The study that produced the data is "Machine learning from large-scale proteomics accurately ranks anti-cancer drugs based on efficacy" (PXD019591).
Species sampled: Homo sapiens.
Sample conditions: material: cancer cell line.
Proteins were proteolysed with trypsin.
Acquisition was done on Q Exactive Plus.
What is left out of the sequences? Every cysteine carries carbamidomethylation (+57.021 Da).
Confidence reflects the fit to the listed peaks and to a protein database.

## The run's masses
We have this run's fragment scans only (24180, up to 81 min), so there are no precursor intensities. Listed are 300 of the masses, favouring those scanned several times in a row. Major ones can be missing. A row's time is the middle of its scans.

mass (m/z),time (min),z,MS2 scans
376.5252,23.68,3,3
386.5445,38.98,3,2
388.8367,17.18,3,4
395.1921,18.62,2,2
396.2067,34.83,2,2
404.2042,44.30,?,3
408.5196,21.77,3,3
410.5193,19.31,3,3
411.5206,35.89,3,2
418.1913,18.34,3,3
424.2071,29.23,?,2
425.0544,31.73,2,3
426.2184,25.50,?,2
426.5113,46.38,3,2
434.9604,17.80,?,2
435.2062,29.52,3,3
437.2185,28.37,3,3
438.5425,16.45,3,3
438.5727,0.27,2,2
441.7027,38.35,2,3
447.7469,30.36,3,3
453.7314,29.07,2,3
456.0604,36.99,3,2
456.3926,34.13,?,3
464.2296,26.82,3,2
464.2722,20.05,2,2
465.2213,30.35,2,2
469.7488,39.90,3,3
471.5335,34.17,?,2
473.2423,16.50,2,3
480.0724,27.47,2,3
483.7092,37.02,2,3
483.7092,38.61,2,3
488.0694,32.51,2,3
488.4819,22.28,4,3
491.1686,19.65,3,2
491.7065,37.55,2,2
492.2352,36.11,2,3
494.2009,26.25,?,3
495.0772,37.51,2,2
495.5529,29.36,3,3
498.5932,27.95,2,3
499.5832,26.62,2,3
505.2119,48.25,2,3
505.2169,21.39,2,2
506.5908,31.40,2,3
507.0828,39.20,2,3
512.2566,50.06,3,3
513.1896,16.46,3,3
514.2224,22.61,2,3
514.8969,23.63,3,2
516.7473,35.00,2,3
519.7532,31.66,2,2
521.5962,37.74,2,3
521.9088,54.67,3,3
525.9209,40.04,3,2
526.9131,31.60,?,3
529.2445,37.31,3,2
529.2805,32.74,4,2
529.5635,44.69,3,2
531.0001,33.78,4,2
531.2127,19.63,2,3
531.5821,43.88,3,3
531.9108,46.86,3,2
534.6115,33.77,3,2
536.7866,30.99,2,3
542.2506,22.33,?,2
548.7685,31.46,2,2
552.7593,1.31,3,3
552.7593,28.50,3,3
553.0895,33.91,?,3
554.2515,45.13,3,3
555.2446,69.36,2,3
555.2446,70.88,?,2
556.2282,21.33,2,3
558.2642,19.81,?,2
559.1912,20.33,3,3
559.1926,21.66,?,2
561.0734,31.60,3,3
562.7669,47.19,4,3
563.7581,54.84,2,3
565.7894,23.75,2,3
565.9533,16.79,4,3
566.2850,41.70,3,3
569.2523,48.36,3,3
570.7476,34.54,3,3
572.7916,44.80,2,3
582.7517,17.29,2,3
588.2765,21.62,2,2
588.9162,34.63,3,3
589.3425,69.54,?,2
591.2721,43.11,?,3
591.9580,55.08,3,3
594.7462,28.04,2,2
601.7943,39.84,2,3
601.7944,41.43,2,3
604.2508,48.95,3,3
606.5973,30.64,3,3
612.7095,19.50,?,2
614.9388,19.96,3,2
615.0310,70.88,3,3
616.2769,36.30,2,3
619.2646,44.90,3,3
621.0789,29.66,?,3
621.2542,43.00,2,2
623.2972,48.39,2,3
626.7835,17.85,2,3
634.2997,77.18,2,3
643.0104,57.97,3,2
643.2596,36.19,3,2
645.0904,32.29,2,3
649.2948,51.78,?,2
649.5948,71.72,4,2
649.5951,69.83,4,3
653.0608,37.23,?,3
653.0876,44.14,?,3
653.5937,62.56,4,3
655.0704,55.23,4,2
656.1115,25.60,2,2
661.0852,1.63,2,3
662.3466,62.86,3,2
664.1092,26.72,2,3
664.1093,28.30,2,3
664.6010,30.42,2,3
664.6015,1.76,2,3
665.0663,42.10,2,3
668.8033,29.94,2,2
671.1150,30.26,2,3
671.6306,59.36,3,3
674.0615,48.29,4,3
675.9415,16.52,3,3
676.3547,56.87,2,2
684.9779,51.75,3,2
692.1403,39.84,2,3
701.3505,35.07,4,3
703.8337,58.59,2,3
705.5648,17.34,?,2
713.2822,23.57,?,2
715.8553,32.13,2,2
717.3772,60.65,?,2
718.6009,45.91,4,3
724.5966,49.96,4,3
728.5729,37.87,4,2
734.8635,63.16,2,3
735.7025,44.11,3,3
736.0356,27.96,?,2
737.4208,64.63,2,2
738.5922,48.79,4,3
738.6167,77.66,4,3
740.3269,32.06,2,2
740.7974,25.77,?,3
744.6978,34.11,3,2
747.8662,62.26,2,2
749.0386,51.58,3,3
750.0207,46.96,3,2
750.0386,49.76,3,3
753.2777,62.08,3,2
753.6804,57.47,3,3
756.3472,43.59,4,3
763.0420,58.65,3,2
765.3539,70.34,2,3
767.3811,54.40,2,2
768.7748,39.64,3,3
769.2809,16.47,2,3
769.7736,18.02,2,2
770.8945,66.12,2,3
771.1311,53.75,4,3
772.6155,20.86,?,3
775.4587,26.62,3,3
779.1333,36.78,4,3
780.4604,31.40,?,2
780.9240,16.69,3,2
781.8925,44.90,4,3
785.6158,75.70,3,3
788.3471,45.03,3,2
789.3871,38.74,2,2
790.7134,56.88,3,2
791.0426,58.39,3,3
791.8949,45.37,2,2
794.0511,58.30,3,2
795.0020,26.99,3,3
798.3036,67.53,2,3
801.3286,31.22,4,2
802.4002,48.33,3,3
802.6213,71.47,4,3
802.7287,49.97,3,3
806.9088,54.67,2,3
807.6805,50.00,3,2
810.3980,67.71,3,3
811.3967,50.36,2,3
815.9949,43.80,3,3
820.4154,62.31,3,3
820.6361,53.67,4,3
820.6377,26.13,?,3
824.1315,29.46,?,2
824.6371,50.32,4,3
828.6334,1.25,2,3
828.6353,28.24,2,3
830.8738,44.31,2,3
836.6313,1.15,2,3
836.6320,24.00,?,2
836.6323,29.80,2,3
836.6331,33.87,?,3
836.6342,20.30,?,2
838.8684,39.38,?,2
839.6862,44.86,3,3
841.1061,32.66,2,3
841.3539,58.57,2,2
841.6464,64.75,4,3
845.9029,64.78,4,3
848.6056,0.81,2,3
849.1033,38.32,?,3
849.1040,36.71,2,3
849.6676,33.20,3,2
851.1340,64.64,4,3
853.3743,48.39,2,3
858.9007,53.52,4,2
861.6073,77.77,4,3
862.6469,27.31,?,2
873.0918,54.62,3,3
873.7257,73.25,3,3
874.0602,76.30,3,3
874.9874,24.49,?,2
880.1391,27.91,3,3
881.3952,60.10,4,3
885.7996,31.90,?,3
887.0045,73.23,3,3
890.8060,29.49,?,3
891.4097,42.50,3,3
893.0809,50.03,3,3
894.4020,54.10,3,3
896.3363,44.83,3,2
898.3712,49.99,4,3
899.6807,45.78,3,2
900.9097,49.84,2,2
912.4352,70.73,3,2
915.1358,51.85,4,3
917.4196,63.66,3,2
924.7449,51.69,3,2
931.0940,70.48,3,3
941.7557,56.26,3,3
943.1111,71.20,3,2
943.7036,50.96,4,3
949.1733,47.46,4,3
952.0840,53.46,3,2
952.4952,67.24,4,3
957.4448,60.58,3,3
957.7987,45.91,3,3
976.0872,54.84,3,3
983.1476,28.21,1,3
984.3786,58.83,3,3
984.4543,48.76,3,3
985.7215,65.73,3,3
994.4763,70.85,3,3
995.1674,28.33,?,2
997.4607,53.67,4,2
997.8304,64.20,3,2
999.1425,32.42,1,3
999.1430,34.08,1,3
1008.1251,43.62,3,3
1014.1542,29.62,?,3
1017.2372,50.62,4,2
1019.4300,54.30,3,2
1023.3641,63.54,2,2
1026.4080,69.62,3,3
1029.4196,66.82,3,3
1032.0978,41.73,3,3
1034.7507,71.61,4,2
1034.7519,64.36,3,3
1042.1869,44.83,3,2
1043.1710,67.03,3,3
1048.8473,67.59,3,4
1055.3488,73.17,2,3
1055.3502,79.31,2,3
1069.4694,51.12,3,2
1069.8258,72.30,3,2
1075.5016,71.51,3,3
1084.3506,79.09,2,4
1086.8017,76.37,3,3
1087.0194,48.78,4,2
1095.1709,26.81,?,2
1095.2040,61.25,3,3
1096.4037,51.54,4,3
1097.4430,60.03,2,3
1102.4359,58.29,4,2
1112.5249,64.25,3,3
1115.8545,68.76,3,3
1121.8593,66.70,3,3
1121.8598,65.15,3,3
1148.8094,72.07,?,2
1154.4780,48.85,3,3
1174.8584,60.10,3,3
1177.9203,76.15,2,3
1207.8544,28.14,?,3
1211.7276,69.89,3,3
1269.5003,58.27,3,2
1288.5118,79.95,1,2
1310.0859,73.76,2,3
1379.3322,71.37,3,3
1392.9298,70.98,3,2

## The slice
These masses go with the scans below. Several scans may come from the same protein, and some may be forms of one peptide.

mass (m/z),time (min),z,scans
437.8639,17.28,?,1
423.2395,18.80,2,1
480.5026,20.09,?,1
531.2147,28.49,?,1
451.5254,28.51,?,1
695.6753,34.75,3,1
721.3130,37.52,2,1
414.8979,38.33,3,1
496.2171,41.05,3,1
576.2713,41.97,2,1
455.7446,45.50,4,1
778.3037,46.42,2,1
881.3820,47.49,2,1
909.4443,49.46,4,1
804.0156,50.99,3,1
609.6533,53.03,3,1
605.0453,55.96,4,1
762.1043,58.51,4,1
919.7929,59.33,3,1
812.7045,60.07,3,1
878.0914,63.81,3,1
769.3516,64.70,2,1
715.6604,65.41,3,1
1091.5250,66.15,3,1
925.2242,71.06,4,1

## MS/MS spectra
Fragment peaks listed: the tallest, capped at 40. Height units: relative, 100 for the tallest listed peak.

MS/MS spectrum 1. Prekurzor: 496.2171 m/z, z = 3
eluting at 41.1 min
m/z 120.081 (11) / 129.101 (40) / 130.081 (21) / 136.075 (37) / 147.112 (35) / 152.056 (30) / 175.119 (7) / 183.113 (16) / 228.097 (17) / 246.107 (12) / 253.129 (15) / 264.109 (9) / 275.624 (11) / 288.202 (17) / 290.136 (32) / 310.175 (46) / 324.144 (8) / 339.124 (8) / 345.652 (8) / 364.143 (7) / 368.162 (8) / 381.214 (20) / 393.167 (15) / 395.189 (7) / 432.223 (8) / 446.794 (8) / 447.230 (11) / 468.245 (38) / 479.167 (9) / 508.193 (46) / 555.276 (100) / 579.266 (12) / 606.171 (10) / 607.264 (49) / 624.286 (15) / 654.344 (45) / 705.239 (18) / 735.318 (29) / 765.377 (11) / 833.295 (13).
Interpretation: S[Phospho]WHDVQVSSAYK
Assignment confidence: 99%
From: a variant or close relative of Tumor protein D54 (TPD52L2, O43399)
Fragment assignments:
ion	m/z
y1-H2O	129.101
imm. Y	136.075
y1	147.112
int. SSA-H2O	228.097
int. SSA	246.107
y2	310.175
int. WH	324.144
b6-H3PO4²⁺	368.162
y3	381.214
b3-H3PO4	393.167
y4	468.245
b4-H3PO4	508.193
y5	555.276
b4	606.171
b5-H3PO4	607.264
y6	654.344
b5	705.239
b6-H3PO4	735.318
y7-NH3	765.377
b6	833.295

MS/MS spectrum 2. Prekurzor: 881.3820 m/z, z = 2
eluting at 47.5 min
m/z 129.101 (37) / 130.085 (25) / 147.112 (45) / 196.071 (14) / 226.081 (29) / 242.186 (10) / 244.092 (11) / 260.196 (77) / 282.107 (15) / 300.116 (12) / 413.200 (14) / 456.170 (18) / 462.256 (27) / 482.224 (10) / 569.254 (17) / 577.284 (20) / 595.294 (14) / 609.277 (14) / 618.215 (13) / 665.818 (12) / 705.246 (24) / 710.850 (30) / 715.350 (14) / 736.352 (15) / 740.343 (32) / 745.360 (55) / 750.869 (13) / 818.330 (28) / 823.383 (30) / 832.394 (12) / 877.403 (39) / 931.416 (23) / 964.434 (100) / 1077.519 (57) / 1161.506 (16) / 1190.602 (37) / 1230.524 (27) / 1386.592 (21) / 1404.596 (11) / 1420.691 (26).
Interpretation: SSS[Phospho]TELLSHYDSDIK
Assignment confidence: 90%
Next best: S[Phospho]SSTELLSHYDSDIK (prob. 5%)
Same sequence; the site is what is uncertain.
From: Rho GTPase-activating protein 15 (ARHGAP15, Q53QZ3)
Fragment assignments (first sequence):
ion	m/z
y1-H2O	129.101
y1-NH3	130.085
y1	147.112
y2-H2O	242.186
b3-H3PO4	244.092
y2	260.196
y4	462.256
y5	577.284
y12²⁺	710.850
y6	740.343
y13-H3PO4²⁺	745.360
parent-H3PO4²⁺	832.394
y7	877.403
y8	964.434
y9	1077.519
y10	1190.602
b13-H3PO4	1404.596
y12	1420.691

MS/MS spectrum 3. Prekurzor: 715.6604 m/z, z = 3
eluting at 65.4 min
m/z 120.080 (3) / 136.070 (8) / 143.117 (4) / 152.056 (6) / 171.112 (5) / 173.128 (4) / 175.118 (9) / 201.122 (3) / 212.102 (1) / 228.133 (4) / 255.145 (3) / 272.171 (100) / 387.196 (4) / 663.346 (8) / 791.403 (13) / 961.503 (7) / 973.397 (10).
Interpretation: SLS[Phospho]TNGENMGLAVQYLDPR
Assignment confidence: 55%
Next best: SLST[Phospho]NGENMGLAVQYLDPR (prob. 30%); S[Phospho]LSTNGENMGLAVQYLDPR (prob. 5%)
Same sequence; the site is what is uncertain.
From: Mitogen-activated protein kinase kinase kinase 3 (MAP3K3, Q99759)
Fragment assignments (first sequence):
ion	m/z
int. GL-CO	143.117
int. GL	171.112
a2	173.128
y1	175.118
b2	201.122
int. VQ	228.133
y2-NH3	255.145
y2	272.171
y3	387.196
y5	663.346
y6	791.403
y8	961.503
b10-H3PO4	973.397

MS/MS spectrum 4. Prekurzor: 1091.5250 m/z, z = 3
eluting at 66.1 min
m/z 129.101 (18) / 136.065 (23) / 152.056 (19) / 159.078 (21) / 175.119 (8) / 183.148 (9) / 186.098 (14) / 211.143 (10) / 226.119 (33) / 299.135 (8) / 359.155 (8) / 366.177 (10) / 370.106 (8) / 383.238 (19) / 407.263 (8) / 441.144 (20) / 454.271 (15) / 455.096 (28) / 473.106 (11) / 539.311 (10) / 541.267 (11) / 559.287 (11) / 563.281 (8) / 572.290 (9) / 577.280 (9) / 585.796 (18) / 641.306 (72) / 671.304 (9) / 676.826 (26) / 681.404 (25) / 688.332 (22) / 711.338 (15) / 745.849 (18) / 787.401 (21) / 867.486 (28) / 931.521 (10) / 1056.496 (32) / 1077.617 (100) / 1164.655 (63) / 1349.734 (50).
Interpretation: FPSNLEVEAS[Phospho]PQASSAEVNASPLWNLAHVK
Assignment confidence: 80%
From: STAGA complex 65 subunit gamma (SUPT7L, O94864), if the peptide is right
Fragment assignments:
ion	m/z
y1-H2O	129.101
int. AS	159.078
int. PL-CO	183.148
int. PL	211.143
int. PQ	226.119
int. PSN	299.135
y3	383.238
y4	454.271
y9²⁺	539.311
b5-H2O	541.267
b5	559.287
b6-NH3	671.304
y6	681.404
b6	688.332
b7	787.401
y7	867.486
b10-H3PO4	1056.496
y9	1077.617
y10	1164.655
y12	1349.734

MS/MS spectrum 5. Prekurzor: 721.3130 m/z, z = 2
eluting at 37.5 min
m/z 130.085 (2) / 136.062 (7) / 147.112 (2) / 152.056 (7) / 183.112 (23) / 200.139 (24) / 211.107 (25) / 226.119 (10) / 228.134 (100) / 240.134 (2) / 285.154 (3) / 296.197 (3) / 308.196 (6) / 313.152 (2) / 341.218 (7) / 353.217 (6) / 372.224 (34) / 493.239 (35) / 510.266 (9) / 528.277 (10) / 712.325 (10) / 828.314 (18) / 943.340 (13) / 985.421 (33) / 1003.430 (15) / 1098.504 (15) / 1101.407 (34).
Interpretation: LNLGTDSDSS[Phospho]PQK
Assignment confidence: 80%
Next best: LNLGTDSDS[Phospho]SPQK (prob. 15%)
Same sequence; the site is what is uncertain.
From: Serine/threonine-protein kinase N1 (PKN1, Q16512)
Fragment assignments (first sequence):
ion	m/z
y1-NH3	130.085
y1	147.112
a2	200.139
b2-NH3	211.107
int. PQ	226.119
b2	228.134
int. NLG	285.154
b3	341.218
y3	372.224
y5-H3PO4	528.277
y7	828.314
y8	943.340
y10-H3PO4	1003.430
y10	1101.407

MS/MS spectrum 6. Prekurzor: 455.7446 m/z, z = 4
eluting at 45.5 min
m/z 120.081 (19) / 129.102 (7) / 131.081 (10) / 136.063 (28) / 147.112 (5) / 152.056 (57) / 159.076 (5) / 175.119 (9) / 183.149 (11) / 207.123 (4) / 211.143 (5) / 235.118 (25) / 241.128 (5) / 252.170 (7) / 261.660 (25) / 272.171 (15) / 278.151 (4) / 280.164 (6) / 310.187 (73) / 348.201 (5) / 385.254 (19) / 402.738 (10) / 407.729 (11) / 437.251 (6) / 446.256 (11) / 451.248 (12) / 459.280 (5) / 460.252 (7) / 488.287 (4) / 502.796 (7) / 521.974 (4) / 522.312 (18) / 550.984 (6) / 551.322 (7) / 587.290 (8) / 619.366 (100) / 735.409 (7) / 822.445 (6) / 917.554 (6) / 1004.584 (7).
Interpretation: ASTRPPTLS[Phospho]PIPHIPR
Assignment confidence: 80%
Next best: ASTRPPT[Phospho]LSPIPHIPR (prob. 5%)
Same sequence; the site is what is uncertain.
From: Retinoblastoma-associated protein (RB1, P06400)
Fragment assignments (first sequence):
ion	m/z
a2	131.081
b2	159.076
y1	175.119
int. PI-CO	183.149
int. PH-CO	207.123
int. PI	211.143
int. PH	235.118
y4²⁺	261.660
y2	272.171
y5²⁺	310.187
int. IPH	348.201
y3	385.254
y4	522.312
y5	619.366
y14-H2O²⁺	822.445

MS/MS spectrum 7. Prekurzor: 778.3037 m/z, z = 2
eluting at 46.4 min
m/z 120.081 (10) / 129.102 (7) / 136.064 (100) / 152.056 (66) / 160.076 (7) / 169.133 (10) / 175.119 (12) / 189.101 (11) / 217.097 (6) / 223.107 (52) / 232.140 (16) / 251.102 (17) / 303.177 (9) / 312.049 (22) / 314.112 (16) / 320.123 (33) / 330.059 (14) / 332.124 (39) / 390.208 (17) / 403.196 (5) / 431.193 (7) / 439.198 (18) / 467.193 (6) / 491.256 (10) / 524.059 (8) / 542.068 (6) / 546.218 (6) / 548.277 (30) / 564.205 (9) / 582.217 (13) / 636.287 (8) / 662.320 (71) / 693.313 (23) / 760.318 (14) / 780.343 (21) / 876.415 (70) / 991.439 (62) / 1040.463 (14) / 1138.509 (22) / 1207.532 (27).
Interpretation: SYS[Phospho]FDVDNGTSAGR
Assignment confidence: 99%
From: a variant or close relative of 3',5'-cyclic-AMP phosphodiesterase 4D (PDE4D, Q08499)
Fragment assignments:
ion	m/z
imm. F	120.081
y1	175.119
a2	223.107
y2	232.140
b2	251.102
y3	303.177
b3-H3PO4	320.123
y4	390.208
b4-H3PO4	467.193
y5	491.256
y6	548.277
b5-H3PO4	582.217
y7	662.320
y8-NH3	760.318
y9	876.415
y10	991.439
y11	1138.509
y12-H3PO4	1207.532

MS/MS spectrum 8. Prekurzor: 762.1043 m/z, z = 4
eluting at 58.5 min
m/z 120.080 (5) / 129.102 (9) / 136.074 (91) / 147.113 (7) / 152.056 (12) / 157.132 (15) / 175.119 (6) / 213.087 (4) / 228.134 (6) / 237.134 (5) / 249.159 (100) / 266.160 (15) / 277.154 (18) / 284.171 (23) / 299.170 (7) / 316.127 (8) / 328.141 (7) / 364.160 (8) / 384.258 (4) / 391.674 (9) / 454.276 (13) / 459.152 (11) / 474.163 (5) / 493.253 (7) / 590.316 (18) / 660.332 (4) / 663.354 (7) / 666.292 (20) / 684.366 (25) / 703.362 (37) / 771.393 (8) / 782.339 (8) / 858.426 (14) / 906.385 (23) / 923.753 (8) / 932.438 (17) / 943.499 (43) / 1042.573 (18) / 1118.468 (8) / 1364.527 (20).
Interpretation: YIANLGHGLY[Phospho]PDMDPEHVGAFVDAVHK
Assignment confidence: 90%
From: Uroporphyrinogen decarboxylase (UROD, P06132)
Fragment assignments:
ion	m/z
imm. F	120.080
y1-H2O	129.102
imm. Y	136.074
y1	147.113
int. PD	213.087
int. NL	228.134
int. HV	237.134
a2	249.159
y2-H2O	266.160
b2	277.154
y2	284.171
int. IAN	299.170
int. PEH	364.160
y4	454.276
int. PDMD	459.152
y11²⁺	590.316
y13²⁺	703.362
y25³⁺	923.753
y17²⁺	932.438
y9	943.499
y10	1042.573

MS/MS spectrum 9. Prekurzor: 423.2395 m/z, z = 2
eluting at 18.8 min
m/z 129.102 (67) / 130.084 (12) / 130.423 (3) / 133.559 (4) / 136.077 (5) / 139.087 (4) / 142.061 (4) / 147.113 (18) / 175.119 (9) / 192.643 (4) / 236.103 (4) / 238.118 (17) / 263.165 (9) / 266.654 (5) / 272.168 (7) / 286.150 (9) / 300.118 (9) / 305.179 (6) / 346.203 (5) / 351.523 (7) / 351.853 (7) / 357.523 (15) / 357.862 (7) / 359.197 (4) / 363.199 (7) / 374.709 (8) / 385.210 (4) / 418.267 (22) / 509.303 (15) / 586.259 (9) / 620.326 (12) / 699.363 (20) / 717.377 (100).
Interpretation: KPSDLGTK
Assignment confidence: 98%
From: Stress-induced-phosphoprotein 1 (STIP1, P31948)
Fragment assignments:
ion	m/z
y1-H2O	129.102
y1	147.113
int. PSD	300.118
y3	305.179
y7²⁺	359.197
y4	418.267
y6	620.326
b7	699.363
y7	717.377

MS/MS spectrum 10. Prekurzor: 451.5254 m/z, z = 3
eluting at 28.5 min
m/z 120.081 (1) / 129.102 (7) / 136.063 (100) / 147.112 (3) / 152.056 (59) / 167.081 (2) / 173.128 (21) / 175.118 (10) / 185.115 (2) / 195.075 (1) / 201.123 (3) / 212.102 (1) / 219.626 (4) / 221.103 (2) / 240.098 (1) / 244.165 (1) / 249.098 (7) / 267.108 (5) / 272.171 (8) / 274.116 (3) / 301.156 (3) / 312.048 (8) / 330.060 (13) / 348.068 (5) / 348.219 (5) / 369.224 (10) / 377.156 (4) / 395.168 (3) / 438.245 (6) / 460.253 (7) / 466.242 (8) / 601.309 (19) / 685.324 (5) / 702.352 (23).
Interpretation: EHQTSAYS[Phospho]PPR
Assignment confidence: 99%
From: Isoform 3 of Abscission/NoCut checkpoint regulator (ZFYVE19, Q96K21-3) (or a close relative)
Fragment assignments:
ion	m/z
y1	175.118
y3²⁺	185.115
y4-H3PO4²⁺	219.626
b4-NH3²⁺	240.098
b2-H2O	249.098
b2	267.108
y2	272.171
y5-H3PO4²⁺	301.156
y3	369.224
b3-H2O	377.156
b3	395.168
y4-H3PO4	438.245
y5-H3PO4	601.309

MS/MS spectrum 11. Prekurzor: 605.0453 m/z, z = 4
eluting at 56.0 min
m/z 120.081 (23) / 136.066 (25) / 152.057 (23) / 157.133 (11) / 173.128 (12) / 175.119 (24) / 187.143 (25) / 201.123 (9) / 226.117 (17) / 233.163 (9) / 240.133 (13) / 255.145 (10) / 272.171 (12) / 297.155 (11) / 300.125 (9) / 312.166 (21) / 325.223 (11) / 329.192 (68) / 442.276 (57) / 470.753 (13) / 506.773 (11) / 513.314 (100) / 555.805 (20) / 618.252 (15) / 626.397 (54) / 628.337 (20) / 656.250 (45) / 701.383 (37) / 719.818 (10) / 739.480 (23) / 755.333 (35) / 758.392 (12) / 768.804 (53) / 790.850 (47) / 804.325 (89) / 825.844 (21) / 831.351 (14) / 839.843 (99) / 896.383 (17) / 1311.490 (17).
Interpretation: FGGEPHHS[Phospho]PGPMPAGAALLALGPR
Assignment confidence: 90%
From: Zinc finger protein 296 (ZNF296, Q8WUU4)
Fragment assignments:
ion	m/z
imm. F	120.081
y1	175.119
int. PAG	226.117
y2-NH3	255.145
y2	272.171
int. PAGA	297.155
y3-NH3	312.166
y3	329.192
y4	442.276
y5	513.314
y6	626.397
b12²⁺	656.250
b15-H3PO4²⁺	719.818
y7	739.480
b16-H3PO4²⁺	755.333
b15²⁺	768.804
b17-H3PO4²⁺	790.850
b16²⁺	804.325
b8-H3PO4	831.351
b17²⁺	839.843
b18²⁺	896.383
b12	1311.490

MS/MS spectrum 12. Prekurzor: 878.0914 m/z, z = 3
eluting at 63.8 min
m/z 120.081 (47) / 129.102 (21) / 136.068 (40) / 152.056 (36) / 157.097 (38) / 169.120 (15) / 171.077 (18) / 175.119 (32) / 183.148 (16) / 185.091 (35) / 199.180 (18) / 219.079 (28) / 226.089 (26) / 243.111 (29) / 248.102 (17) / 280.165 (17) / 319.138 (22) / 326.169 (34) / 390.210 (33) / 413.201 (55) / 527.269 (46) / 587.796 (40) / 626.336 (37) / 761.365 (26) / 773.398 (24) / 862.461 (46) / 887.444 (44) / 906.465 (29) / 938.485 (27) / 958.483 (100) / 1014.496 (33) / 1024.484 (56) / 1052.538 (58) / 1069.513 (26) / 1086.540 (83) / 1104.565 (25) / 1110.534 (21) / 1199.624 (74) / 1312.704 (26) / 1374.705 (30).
Interpretation: SPLDPMTS[Phospho]PGSGLILQANFVHSQR
Assignment confidence: 85%
Next best: SPLDPMT[Phospho]SPGSGLILQANFVHSQR (prob. 10%)
Same sequence; the site is what is uncertain.
From: 3',5'-cyclic-AMP phosphodiesterase 4D (PDE4D, Q08499)
Fragment assignments (first sequence):
ion	m/z
imm. F	120.081
a2	157.097
y1	175.119
b2	185.091
b3-H2O	280.165
int. PLD	326.169
y3	390.210
b4	413.201
y4	527.269
y5	626.336
y6	773.398
y16²⁺	862.461
y7	887.444
y8	958.483
y9-NH3	1069.513
y9	1086.540
y20²⁺	1110.534
y10	1199.624
y11	1312.704

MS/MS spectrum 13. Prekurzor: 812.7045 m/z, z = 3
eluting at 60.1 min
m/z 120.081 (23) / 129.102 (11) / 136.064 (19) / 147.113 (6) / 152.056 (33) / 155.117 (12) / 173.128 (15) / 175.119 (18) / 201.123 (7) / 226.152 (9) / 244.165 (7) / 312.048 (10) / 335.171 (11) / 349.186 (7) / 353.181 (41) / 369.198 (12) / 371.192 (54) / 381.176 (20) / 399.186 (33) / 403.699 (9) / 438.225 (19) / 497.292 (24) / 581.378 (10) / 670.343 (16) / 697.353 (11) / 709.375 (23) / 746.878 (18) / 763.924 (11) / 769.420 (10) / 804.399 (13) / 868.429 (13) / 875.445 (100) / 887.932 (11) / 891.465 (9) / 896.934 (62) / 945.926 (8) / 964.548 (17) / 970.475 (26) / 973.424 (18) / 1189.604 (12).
Interpretation: [Gln->pyro-Glu]-QSSIFGGADVGFSGGIPS[Phospho]PDKGHR
Assignment confidence: 99%
From: UV radiation resistance-associated gene protein (UVRAG, Q9P2Y5)
Fragment assignments:
ion	m/z
imm. F	120.081
int. SI-CO	173.128
y1	175.119
int. SI	201.123
y3	369.198
a4	371.192
b4-H2O	381.176
b4	399.186
y8-H3PO4²⁺	438.225
y4	497.292
y14-H3PO4²⁺	697.353
y6	709.375
y15-H3PO4²⁺	746.878
y16-H3PO4²⁺	804.399
y18-H3PO4²⁺	868.429
y8-H3PO4	875.445
y19-H3PO4²⁺	896.934
y19²⁺	945.926
y20-H3PO4²⁺	970.475
y8	973.424
y12-H3PO4	1189.604

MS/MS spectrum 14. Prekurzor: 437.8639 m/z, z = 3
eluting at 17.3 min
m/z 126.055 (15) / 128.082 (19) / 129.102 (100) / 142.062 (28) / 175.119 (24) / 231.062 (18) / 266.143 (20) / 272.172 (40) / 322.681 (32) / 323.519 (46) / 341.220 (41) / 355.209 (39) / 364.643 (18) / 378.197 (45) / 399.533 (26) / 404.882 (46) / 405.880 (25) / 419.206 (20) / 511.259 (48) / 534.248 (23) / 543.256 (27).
Interpretation: KDQES[Phospho]PKM[Oxidation]PR
Assignment confidence: 99%
From: Phosphatidylinositol 3,4,5-trisphosphate 5-phosphatase 1 (INPP5D, Q92835)
Fragment assignments:
ion	m/z
y1	175.119
y2	272.172
y5²⁺	322.681
y3-CH4SO	355.209
y3	419.206
y9-H3PO4²⁺	543.256

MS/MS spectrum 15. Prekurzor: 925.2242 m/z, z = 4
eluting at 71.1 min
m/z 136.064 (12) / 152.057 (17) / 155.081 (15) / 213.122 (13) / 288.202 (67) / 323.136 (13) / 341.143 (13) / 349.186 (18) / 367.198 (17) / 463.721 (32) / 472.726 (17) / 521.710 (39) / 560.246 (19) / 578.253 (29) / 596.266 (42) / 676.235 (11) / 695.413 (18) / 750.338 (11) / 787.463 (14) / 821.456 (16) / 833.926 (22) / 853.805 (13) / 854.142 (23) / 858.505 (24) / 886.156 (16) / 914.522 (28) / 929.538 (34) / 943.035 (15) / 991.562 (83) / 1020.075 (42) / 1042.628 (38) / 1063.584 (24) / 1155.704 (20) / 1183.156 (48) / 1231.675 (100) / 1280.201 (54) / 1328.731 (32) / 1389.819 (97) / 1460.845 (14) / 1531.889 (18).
Interpretation: EAAS[Phospho]PGTPGPPPPPPAASGPGPGAAAAPHLLAASILADLR
Assignment confidence: 90%
Next best: EAASPGT[Phospho]PGPPPPPPAASGPGPGAAAAPHLLAASILADLR (prob. 10%)
Same sequence; the site is what is uncertain.
From: Krueppel-like factor 16 (KLF16, Q9BXK1)
Fragment assignments (first sequence):
ion	m/z
int. PG	155.081
y2	288.202
b4-H3PO4	341.143
int. PGPP	349.186
b7-H3PO4	596.266
b7-H2O	676.235
y13²⁺	695.413
b9-H3PO4	750.338
y7	787.463
y27³⁺	821.456
y28³⁺	853.805
y28³⁺ iso1	854.142
y8	858.505
y29³⁺	886.156
y19²⁺	914.522
y9	929.538
y20²⁺	943.035
y21²⁺	991.562
y22²⁺	1020.075
y10	1042.628
y23²⁺	1063.584
y11	1155.704
y26²⁺	1183.156
y27²⁺	1231.675
y28²⁺	1280.201
y29²⁺	1328.731
y13	1389.819
y14	1460.845
y15	1531.889

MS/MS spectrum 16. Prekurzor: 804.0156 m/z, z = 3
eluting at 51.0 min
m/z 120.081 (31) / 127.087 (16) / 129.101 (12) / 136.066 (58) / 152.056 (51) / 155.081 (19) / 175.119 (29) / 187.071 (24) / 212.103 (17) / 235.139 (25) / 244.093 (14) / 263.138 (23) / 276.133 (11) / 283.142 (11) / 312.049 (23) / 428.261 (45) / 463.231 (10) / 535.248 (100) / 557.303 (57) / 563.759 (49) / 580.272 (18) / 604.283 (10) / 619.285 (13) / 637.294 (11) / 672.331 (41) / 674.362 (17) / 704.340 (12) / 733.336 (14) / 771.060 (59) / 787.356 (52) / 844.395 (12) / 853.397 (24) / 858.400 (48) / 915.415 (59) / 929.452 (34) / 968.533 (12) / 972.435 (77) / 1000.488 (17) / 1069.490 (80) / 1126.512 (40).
Interpretation: VYFQS[Phospho]PPGAAGEGPGGADDEGPVR
Assignment confidence: 99%
From: Protein phosphatase 1 regulatory subunit 14B (PPP1R14B, Q96C90)
Fragment assignments:
ion	m/z
imm. F	120.081
int. PG-CO	127.087
int. PG	155.081
y1	175.119
int. GE	187.071
int. GPG	212.103
int. GEG	244.093
b2	263.138
int. FQ	276.133
int. PGGA	283.142
y4	428.261
y11²⁺	535.248
y5	557.303
y12²⁺	563.759
y6	672.331
b6-H3PO4	704.340
y7	787.356
y19²⁺	853.397
y8	858.400
y9	915.415
b9-H3PO4	929.452
y10	972.435
b10-H3PO4	1000.488
y11	1069.490
y12	1126.512

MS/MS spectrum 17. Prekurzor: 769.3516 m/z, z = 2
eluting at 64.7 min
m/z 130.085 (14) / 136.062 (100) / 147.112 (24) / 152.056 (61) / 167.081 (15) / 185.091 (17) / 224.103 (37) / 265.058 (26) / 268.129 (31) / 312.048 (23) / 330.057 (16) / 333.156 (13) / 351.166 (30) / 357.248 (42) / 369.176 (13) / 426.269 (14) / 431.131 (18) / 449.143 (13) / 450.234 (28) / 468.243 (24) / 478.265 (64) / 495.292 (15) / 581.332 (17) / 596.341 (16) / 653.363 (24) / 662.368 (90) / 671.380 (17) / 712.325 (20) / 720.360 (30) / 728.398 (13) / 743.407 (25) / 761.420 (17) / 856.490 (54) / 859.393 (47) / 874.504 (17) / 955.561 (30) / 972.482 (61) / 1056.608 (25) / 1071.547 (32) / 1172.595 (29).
Interpretation: S[Phospho]PTTVLFTSS[Phospho]PIK
Assignment confidence: 95%
From: DNA-binding protein RFX7 (RFX7, Q2KHR2)
Fragment assignments:
ion	m/z
y1-NH3	130.085
y1	147.112
b2-H3PO4	167.081
b2	265.058
b3-H3PO4	268.129
y3	357.248
b4-H3PO4	369.176
y4-H3PO4	426.269
b4-H2O	449.143
b5-H3PO4	468.243
b6-H3PO4	581.332
y6	712.325
parent-H3PO4²⁺	720.360
b7-H3PO4	728.398
y7-H3PO4	761.420
y7	859.393
y8-H3PO4	874.504
y8	972.482
y9	1071.547
y10	1172.595

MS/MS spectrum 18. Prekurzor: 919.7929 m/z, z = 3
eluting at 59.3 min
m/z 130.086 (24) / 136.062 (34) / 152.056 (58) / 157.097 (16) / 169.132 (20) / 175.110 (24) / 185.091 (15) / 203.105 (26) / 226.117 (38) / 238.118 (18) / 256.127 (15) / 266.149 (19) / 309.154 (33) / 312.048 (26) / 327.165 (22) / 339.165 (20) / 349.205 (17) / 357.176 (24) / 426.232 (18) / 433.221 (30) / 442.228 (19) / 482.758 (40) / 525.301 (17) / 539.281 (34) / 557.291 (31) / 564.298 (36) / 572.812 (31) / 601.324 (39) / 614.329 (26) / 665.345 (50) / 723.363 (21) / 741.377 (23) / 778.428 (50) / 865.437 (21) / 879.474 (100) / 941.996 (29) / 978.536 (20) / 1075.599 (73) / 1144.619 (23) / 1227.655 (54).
Interpretation: TTPSATSLPQTVVMTS[Phospho]PVTLTSQTTK
Assignment confidence: 85%
From: Cyclic AMP-dependent transcription factor ATF-1 (ATF1, P18846)
Fragment assignments:
ion	m/z
y1-NH3	130.086
y3²⁺	175.110
b2-H2O	185.091
b2	203.105
int. PQ	226.117
int. PSA-H2O	238.118
int. PSA	256.127
int. PQT-H2O	309.154
int. PQT	327.165
y3	349.205
int. TPSA	357.176
int. SLPQ	426.232
int. PQTVV	525.301
int. PSATSL	557.291
y5	564.298
y11-H3PO4²⁺	572.812
y6	665.345
b8-H2O	741.377
y7	778.428
y8	879.474
y9	978.536
y10	1075.599
y11-H3PO4	1144.619

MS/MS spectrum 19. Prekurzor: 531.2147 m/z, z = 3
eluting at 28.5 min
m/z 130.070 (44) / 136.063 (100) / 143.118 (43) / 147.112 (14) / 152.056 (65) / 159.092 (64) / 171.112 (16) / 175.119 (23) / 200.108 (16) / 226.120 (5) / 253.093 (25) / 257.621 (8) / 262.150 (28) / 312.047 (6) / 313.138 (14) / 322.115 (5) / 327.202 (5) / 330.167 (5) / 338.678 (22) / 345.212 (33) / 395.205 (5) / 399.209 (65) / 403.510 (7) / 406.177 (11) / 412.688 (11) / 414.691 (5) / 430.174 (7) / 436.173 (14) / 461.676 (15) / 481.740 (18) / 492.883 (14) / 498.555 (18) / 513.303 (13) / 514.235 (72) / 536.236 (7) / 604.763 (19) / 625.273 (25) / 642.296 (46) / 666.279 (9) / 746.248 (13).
Interpretation: GLDHS[Phospho]SSWQDHSR
Assignment confidence: 50%
Next best: GLDHSS[Phospho]SWQDHSR (prob. 30%); GLDHSSS[Phospho]WQDHSR (prob. 15%)
Same sequence; the site is what is uncertain.
From: Centrosomal protein of 128 kDa (CEP128, Q6ZU80)
Fragment assignments (first sequence):
ion	m/z
a2	143.118
imm. W	159.092
b2	171.112
y1	175.119
y3²⁺	200.108
int. DH	253.093
y4²⁺	257.621
y2	262.150
y5-NH3²⁺	313.138
y3	399.209
y6-NH3²⁺	406.177
y6²⁺	414.691
int. WQD	430.174
parent-H3PO4³⁺	498.555
y4	514.235
y9-H3PO4²⁺	536.236
y10-H3PO4²⁺	604.763
y5-NH3	625.273
y5	642.296
b7-H3PO4	666.279
b7-H2O	746.248

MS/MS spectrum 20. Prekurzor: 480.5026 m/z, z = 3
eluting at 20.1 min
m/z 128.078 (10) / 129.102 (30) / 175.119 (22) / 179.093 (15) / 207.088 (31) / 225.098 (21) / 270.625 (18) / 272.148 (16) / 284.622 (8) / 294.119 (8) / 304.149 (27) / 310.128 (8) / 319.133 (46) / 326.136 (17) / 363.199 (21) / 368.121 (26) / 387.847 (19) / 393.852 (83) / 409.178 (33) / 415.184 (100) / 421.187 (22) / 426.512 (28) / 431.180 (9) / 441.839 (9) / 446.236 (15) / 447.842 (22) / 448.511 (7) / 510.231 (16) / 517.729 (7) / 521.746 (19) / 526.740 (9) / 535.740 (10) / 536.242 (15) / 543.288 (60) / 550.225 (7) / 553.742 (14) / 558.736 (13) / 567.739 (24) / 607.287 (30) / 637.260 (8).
Interpretation: HSHS[Phospho]HS[Phospho]PM[Oxidation]STR
Assignment confidence: 85%
Next best: HS[Phospho]HSHS[Phospho]PM[Oxidation]STR (prob. 15%)
Same sequence; the site is what is uncertain.
From: Transformer-2 protein homolog beta (TRA2B, P62995)
Fragment assignments (first sequence):
ion	m/z
y1	175.119
b2-H2O	207.088
b2	225.098
y5-CH4SO²⁺	272.148
b5-H3PO4²⁺	284.622
y5²⁺	304.149
y3	363.199
b6-H3PO4²⁺	368.121
b4-H3PO4	431.180
y4-CH4SO	446.236
parent-H3PO4³⁺	447.842
y4	510.231
y5-CH4SO	543.288
y5	607.287

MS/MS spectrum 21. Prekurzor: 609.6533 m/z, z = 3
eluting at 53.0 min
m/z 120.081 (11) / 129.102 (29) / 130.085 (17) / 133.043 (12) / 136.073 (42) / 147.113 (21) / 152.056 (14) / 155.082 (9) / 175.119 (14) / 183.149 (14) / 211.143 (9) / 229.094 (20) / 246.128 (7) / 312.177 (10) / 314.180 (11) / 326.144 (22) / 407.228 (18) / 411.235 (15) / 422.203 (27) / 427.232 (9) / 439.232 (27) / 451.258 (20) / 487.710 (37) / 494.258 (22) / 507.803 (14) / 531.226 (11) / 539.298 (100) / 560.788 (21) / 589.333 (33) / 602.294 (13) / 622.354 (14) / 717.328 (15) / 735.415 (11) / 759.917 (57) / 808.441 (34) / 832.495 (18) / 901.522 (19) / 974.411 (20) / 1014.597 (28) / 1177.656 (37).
Interpretation: IPGGNIYIS[Phospho]PLKSPYK
Assignment confidence: 99%
From: Retinoblastoma-associated protein (RB1, P06400)
Fragment assignments:
ion	m/z
y1-H2O	129.102
y1-NH3	130.085
imm. Y	136.073
y1	147.113
int. PG	155.082
a2	183.149
b2	211.143
int. GGN	229.094
int. PGGN	326.144
y3	407.228
a5	411.235
b5-NH3	422.203
b5	439.232
y8-H3PO4²⁺	451.258
y4	494.258
y9-H3PO4²⁺	507.803
y10-H3PO4²⁺	589.333
int. PGGNIY	602.294
y5	622.354
y14-H3PO4²⁺	759.917
y15-H3PO4²⁺	808.441
y7	832.495
y9-H3PO4	1014.597
y10-H3PO4	1177.656

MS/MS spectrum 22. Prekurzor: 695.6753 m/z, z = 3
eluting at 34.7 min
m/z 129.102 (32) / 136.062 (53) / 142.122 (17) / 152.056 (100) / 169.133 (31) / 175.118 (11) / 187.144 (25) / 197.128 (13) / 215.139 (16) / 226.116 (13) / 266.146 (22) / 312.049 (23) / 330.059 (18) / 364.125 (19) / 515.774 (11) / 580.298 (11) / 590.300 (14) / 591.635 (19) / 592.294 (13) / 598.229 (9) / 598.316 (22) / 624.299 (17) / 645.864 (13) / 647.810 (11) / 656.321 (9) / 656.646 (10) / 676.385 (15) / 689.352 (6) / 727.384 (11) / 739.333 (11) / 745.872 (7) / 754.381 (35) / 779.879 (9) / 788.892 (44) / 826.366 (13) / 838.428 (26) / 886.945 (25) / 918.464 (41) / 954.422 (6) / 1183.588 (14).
Interpretation: LTPVS[Phospho]PVQHQGATVNNTNK
Assignment confidence: 99%
From: DNA-binding protein RFX7 (RFX7, Q2KHR2)
Fragment assignments:
ion	m/z
y1-H2O	129.102
a2	187.144
b2-H2O	197.128
b2	215.139
int. PVS[Phospho]	364.125
y5	590.300
y11²⁺	592.294
y17³⁺	624.299
y12-NH3²⁺	647.810
y12²⁺	656.321
y6	689.352
y14-NH3²⁺	745.872
y14²⁺	754.381
y15-H3PO4²⁺	788.892
y16-H3PO4²⁺	838.428
y17-H3PO4²⁺	886.945
y9	918.464
y11	1183.588

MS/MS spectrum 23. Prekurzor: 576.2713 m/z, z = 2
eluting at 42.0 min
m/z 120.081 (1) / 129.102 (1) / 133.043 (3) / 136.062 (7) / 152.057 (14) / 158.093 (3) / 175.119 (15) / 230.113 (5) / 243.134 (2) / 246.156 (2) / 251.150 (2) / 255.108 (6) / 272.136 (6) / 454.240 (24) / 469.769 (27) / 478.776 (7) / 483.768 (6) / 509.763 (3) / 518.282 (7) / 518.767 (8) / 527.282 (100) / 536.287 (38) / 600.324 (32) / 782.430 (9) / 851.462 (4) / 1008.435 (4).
Interpretation: DRLS[Phospho]PWAAR
Assignment confidence: 99%
From: Centrosomal protein of 128 kDa (CEP128, Q6ZU80)
Fragment assignments:
ion	m/z
y1-NH3	158.093
y1	175.119
y2	246.156
b2-NH3	255.108
b2	272.136
b4-H3PO4	454.240
y8-H3PO4²⁺	469.769
parent-H3PO4²⁺	527.282
y5	600.324
y7-H3PO4	782.430

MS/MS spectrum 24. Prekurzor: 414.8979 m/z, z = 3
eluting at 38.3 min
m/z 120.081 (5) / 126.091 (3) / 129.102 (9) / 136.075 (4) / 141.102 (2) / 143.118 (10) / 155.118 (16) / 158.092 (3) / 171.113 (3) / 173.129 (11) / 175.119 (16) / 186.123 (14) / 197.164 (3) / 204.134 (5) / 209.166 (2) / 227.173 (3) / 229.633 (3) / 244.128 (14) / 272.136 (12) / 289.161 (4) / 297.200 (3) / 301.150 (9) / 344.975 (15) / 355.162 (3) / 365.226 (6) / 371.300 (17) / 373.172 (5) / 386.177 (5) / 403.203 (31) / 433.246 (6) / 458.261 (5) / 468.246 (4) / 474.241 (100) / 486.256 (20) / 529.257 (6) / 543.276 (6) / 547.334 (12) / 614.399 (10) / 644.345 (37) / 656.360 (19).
Interpretation: KDEILGIANNR
Assignment confidence: 99%
From: Fermitin family homolog 3 (FERMT3, Q86UX7)
Fragment assignments:
ion	m/z
int. LG-CO	143.118
y1-NH3	158.092
int. LG	171.113
y1	175.119
int. IL	227.173
b2	244.128
y2-NH3	272.136
y2	289.161
b3-H2O	355.162
b3	373.172
y3-NH3	386.177
y3	403.203
a4	458.261
b4-H2O	468.246
y4	474.241
b4	486.256
y6	644.345
b6	656.360

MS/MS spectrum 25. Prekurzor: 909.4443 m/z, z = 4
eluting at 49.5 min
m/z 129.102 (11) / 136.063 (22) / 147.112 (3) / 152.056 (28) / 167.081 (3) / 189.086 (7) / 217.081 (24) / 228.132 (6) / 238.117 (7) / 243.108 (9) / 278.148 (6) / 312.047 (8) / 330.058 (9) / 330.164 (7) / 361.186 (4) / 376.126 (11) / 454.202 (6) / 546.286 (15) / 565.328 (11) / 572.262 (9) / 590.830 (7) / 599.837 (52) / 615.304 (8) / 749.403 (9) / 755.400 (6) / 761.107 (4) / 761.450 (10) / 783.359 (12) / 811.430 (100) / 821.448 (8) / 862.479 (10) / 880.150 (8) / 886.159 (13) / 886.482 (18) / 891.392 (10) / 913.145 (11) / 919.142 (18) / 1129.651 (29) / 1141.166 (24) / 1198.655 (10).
Interpretation: SEINQQT[Phospho]PPT[Phospho]PTPRPPLPVKS[Phospho]PAVLHLQHSK
Assignment confidence: 75%
Next best: SEINQQT[Phospho]PPTPT[Phospho]PRPPLPVKS[Phospho]PAVLHLQHSK (prob. 10%)
Same sequence; the site is what is uncertain.
From: Phosphatidylinositol 3,4,5-trisphosphate 5-phosphatase 1 (INPP5D, Q92835)
Fragment assignments (first sequence):
ion	m/z
y1-H2O	129.102
y1	147.112
a2	189.086
b2	217.081
b3	330.164
int. T[Phospho]PP	376.126
y10²⁺	565.328
b5	572.262
y11-H3PO4²⁺	599.837
y6	749.403
b7-H3PO4	783.359
y7	862.479
y10	1129.651
y21-H3PO4²⁺	1141.166
y11-H3PO4	1198.655

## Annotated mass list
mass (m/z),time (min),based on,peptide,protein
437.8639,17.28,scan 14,KDQES[Phospho]PKM[Oxidation]PR,INPP5D
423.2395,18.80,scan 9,KPSDLGTK,STIP1
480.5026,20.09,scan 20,HSHS[Phospho]HS[Phospho]PM[Oxidation]STR (site uncertain),TRA2B
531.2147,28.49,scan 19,GLDHS[Phospho]SSWQDHSR (site uncertain),CEP128
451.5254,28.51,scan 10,EHQTSAYS[Phospho]PPR,ZFYVE19 (or a close relative)
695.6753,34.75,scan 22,LTPVS[Phospho]PVQHQGATVNNTNK,RFX7
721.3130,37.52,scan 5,LNLGTDSDSS[Phospho]PQK (site uncertain),PKN1
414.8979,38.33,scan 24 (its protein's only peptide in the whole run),KDEILGIANNR,FERMT3 (rests on one peptide)
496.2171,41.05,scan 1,S[Phospho]WHDVQVSSAYK,a variant or close relative of TPD52L2
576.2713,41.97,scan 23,DRLS[Phospho]PWAAR,CEP128
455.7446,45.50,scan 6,ASTRPPTLS[Phospho]PIPHIPR (site uncertain),RB1
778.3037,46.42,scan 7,SYS[Phospho]FDVDNGTSAGR,a variant or close relative of PDE4D
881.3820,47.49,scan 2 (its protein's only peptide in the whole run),SSS[Phospho]TELLSHYDSDIK (site uncertain),ARHGAP15 (rests on one peptide)
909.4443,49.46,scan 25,SEINQQT[Phospho]PPT[Phospho]PTPRPPLPVKS[Phospho]PAVLHLQHSK (site uncertain),INPP5D
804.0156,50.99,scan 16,VYFQS[Phospho]PPGAAGEGPGGADDEGPVR,PPP1R14B
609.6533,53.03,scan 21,IPGGNIYIS[Phospho]PLKSPYK,RB1
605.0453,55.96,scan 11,FGGEPHHS[Phospho]PGPMPAGAALLALGPR,ZNF296
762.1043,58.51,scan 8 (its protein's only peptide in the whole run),YIANLGHGLY[Phospho]PDMDPEHVGAFVDAVHK,UROD (rests on one peptide)
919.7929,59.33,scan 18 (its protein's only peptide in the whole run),TTPSATSLPQTVVMTS[Phospho]PVTLTSQTTK,ATF1 (rests on one peptide)
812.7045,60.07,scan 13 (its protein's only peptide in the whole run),[Gln->pyro-Glu]-QSSIFGGADVGFSGGIPS[Phospho]PDKGHR,UVRAG (rests on one peptide)
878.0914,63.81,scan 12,SPLDPMTS[Phospho]PGSGLILQANFVHSQR (site uncertain),PDE4D
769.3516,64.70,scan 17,S[Phospho]PTTVLFTSS[Phospho]PIK,RFX7
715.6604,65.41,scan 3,SLS[Phospho]TNGENMGLAVQYLDPR (site uncertain),MAP3K3
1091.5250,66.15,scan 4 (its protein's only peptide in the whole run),FPSNLEVEAS[Phospho]PQASSAEVNASPLWNLAHVK (uncertain),"SUPT7L, if the peptide is right (rests on one peptide)"
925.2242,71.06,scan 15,EAAS[Phospho]PGTPGPPPPPPAASGPGPGAAAAPHLLAASILADLR (site uncertain),KLF16

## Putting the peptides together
- Scans 6 and 21: 2 peptides of Retinoblastoma-associated protein (RB1, P06400). These scans cover residues 772-787 and 799-814 of its 928 residues.
- Scans 7 and 12: 2 peptides of 3',5'-cyclic-AMP phosphodiesterase 4D (PDE4D, Q08499) or of its close relatives.
- Scans 14 and 25: 2 peptides of Phosphatidylinositol 3,4,5-trisphosphate 5-phosphatase 1 (INPP5D, Q92835). These scans cover residues 1035-1044 and 1127-1157 of its 1189 residues.
- Scans 17 and 22: 2 peptides of DNA-binding protein RFX7 (RFX7, Q2KHR2). These scans cover residues 446-458 and 1121-1139 of its 1460 residues.
- Scans 19 and 23: 2 peptides of Centrosomal protein of 128 kDa (CEP128, Q6ZU80). These scans cover residues 15-23 and 1037-1049 of its 1094 residues.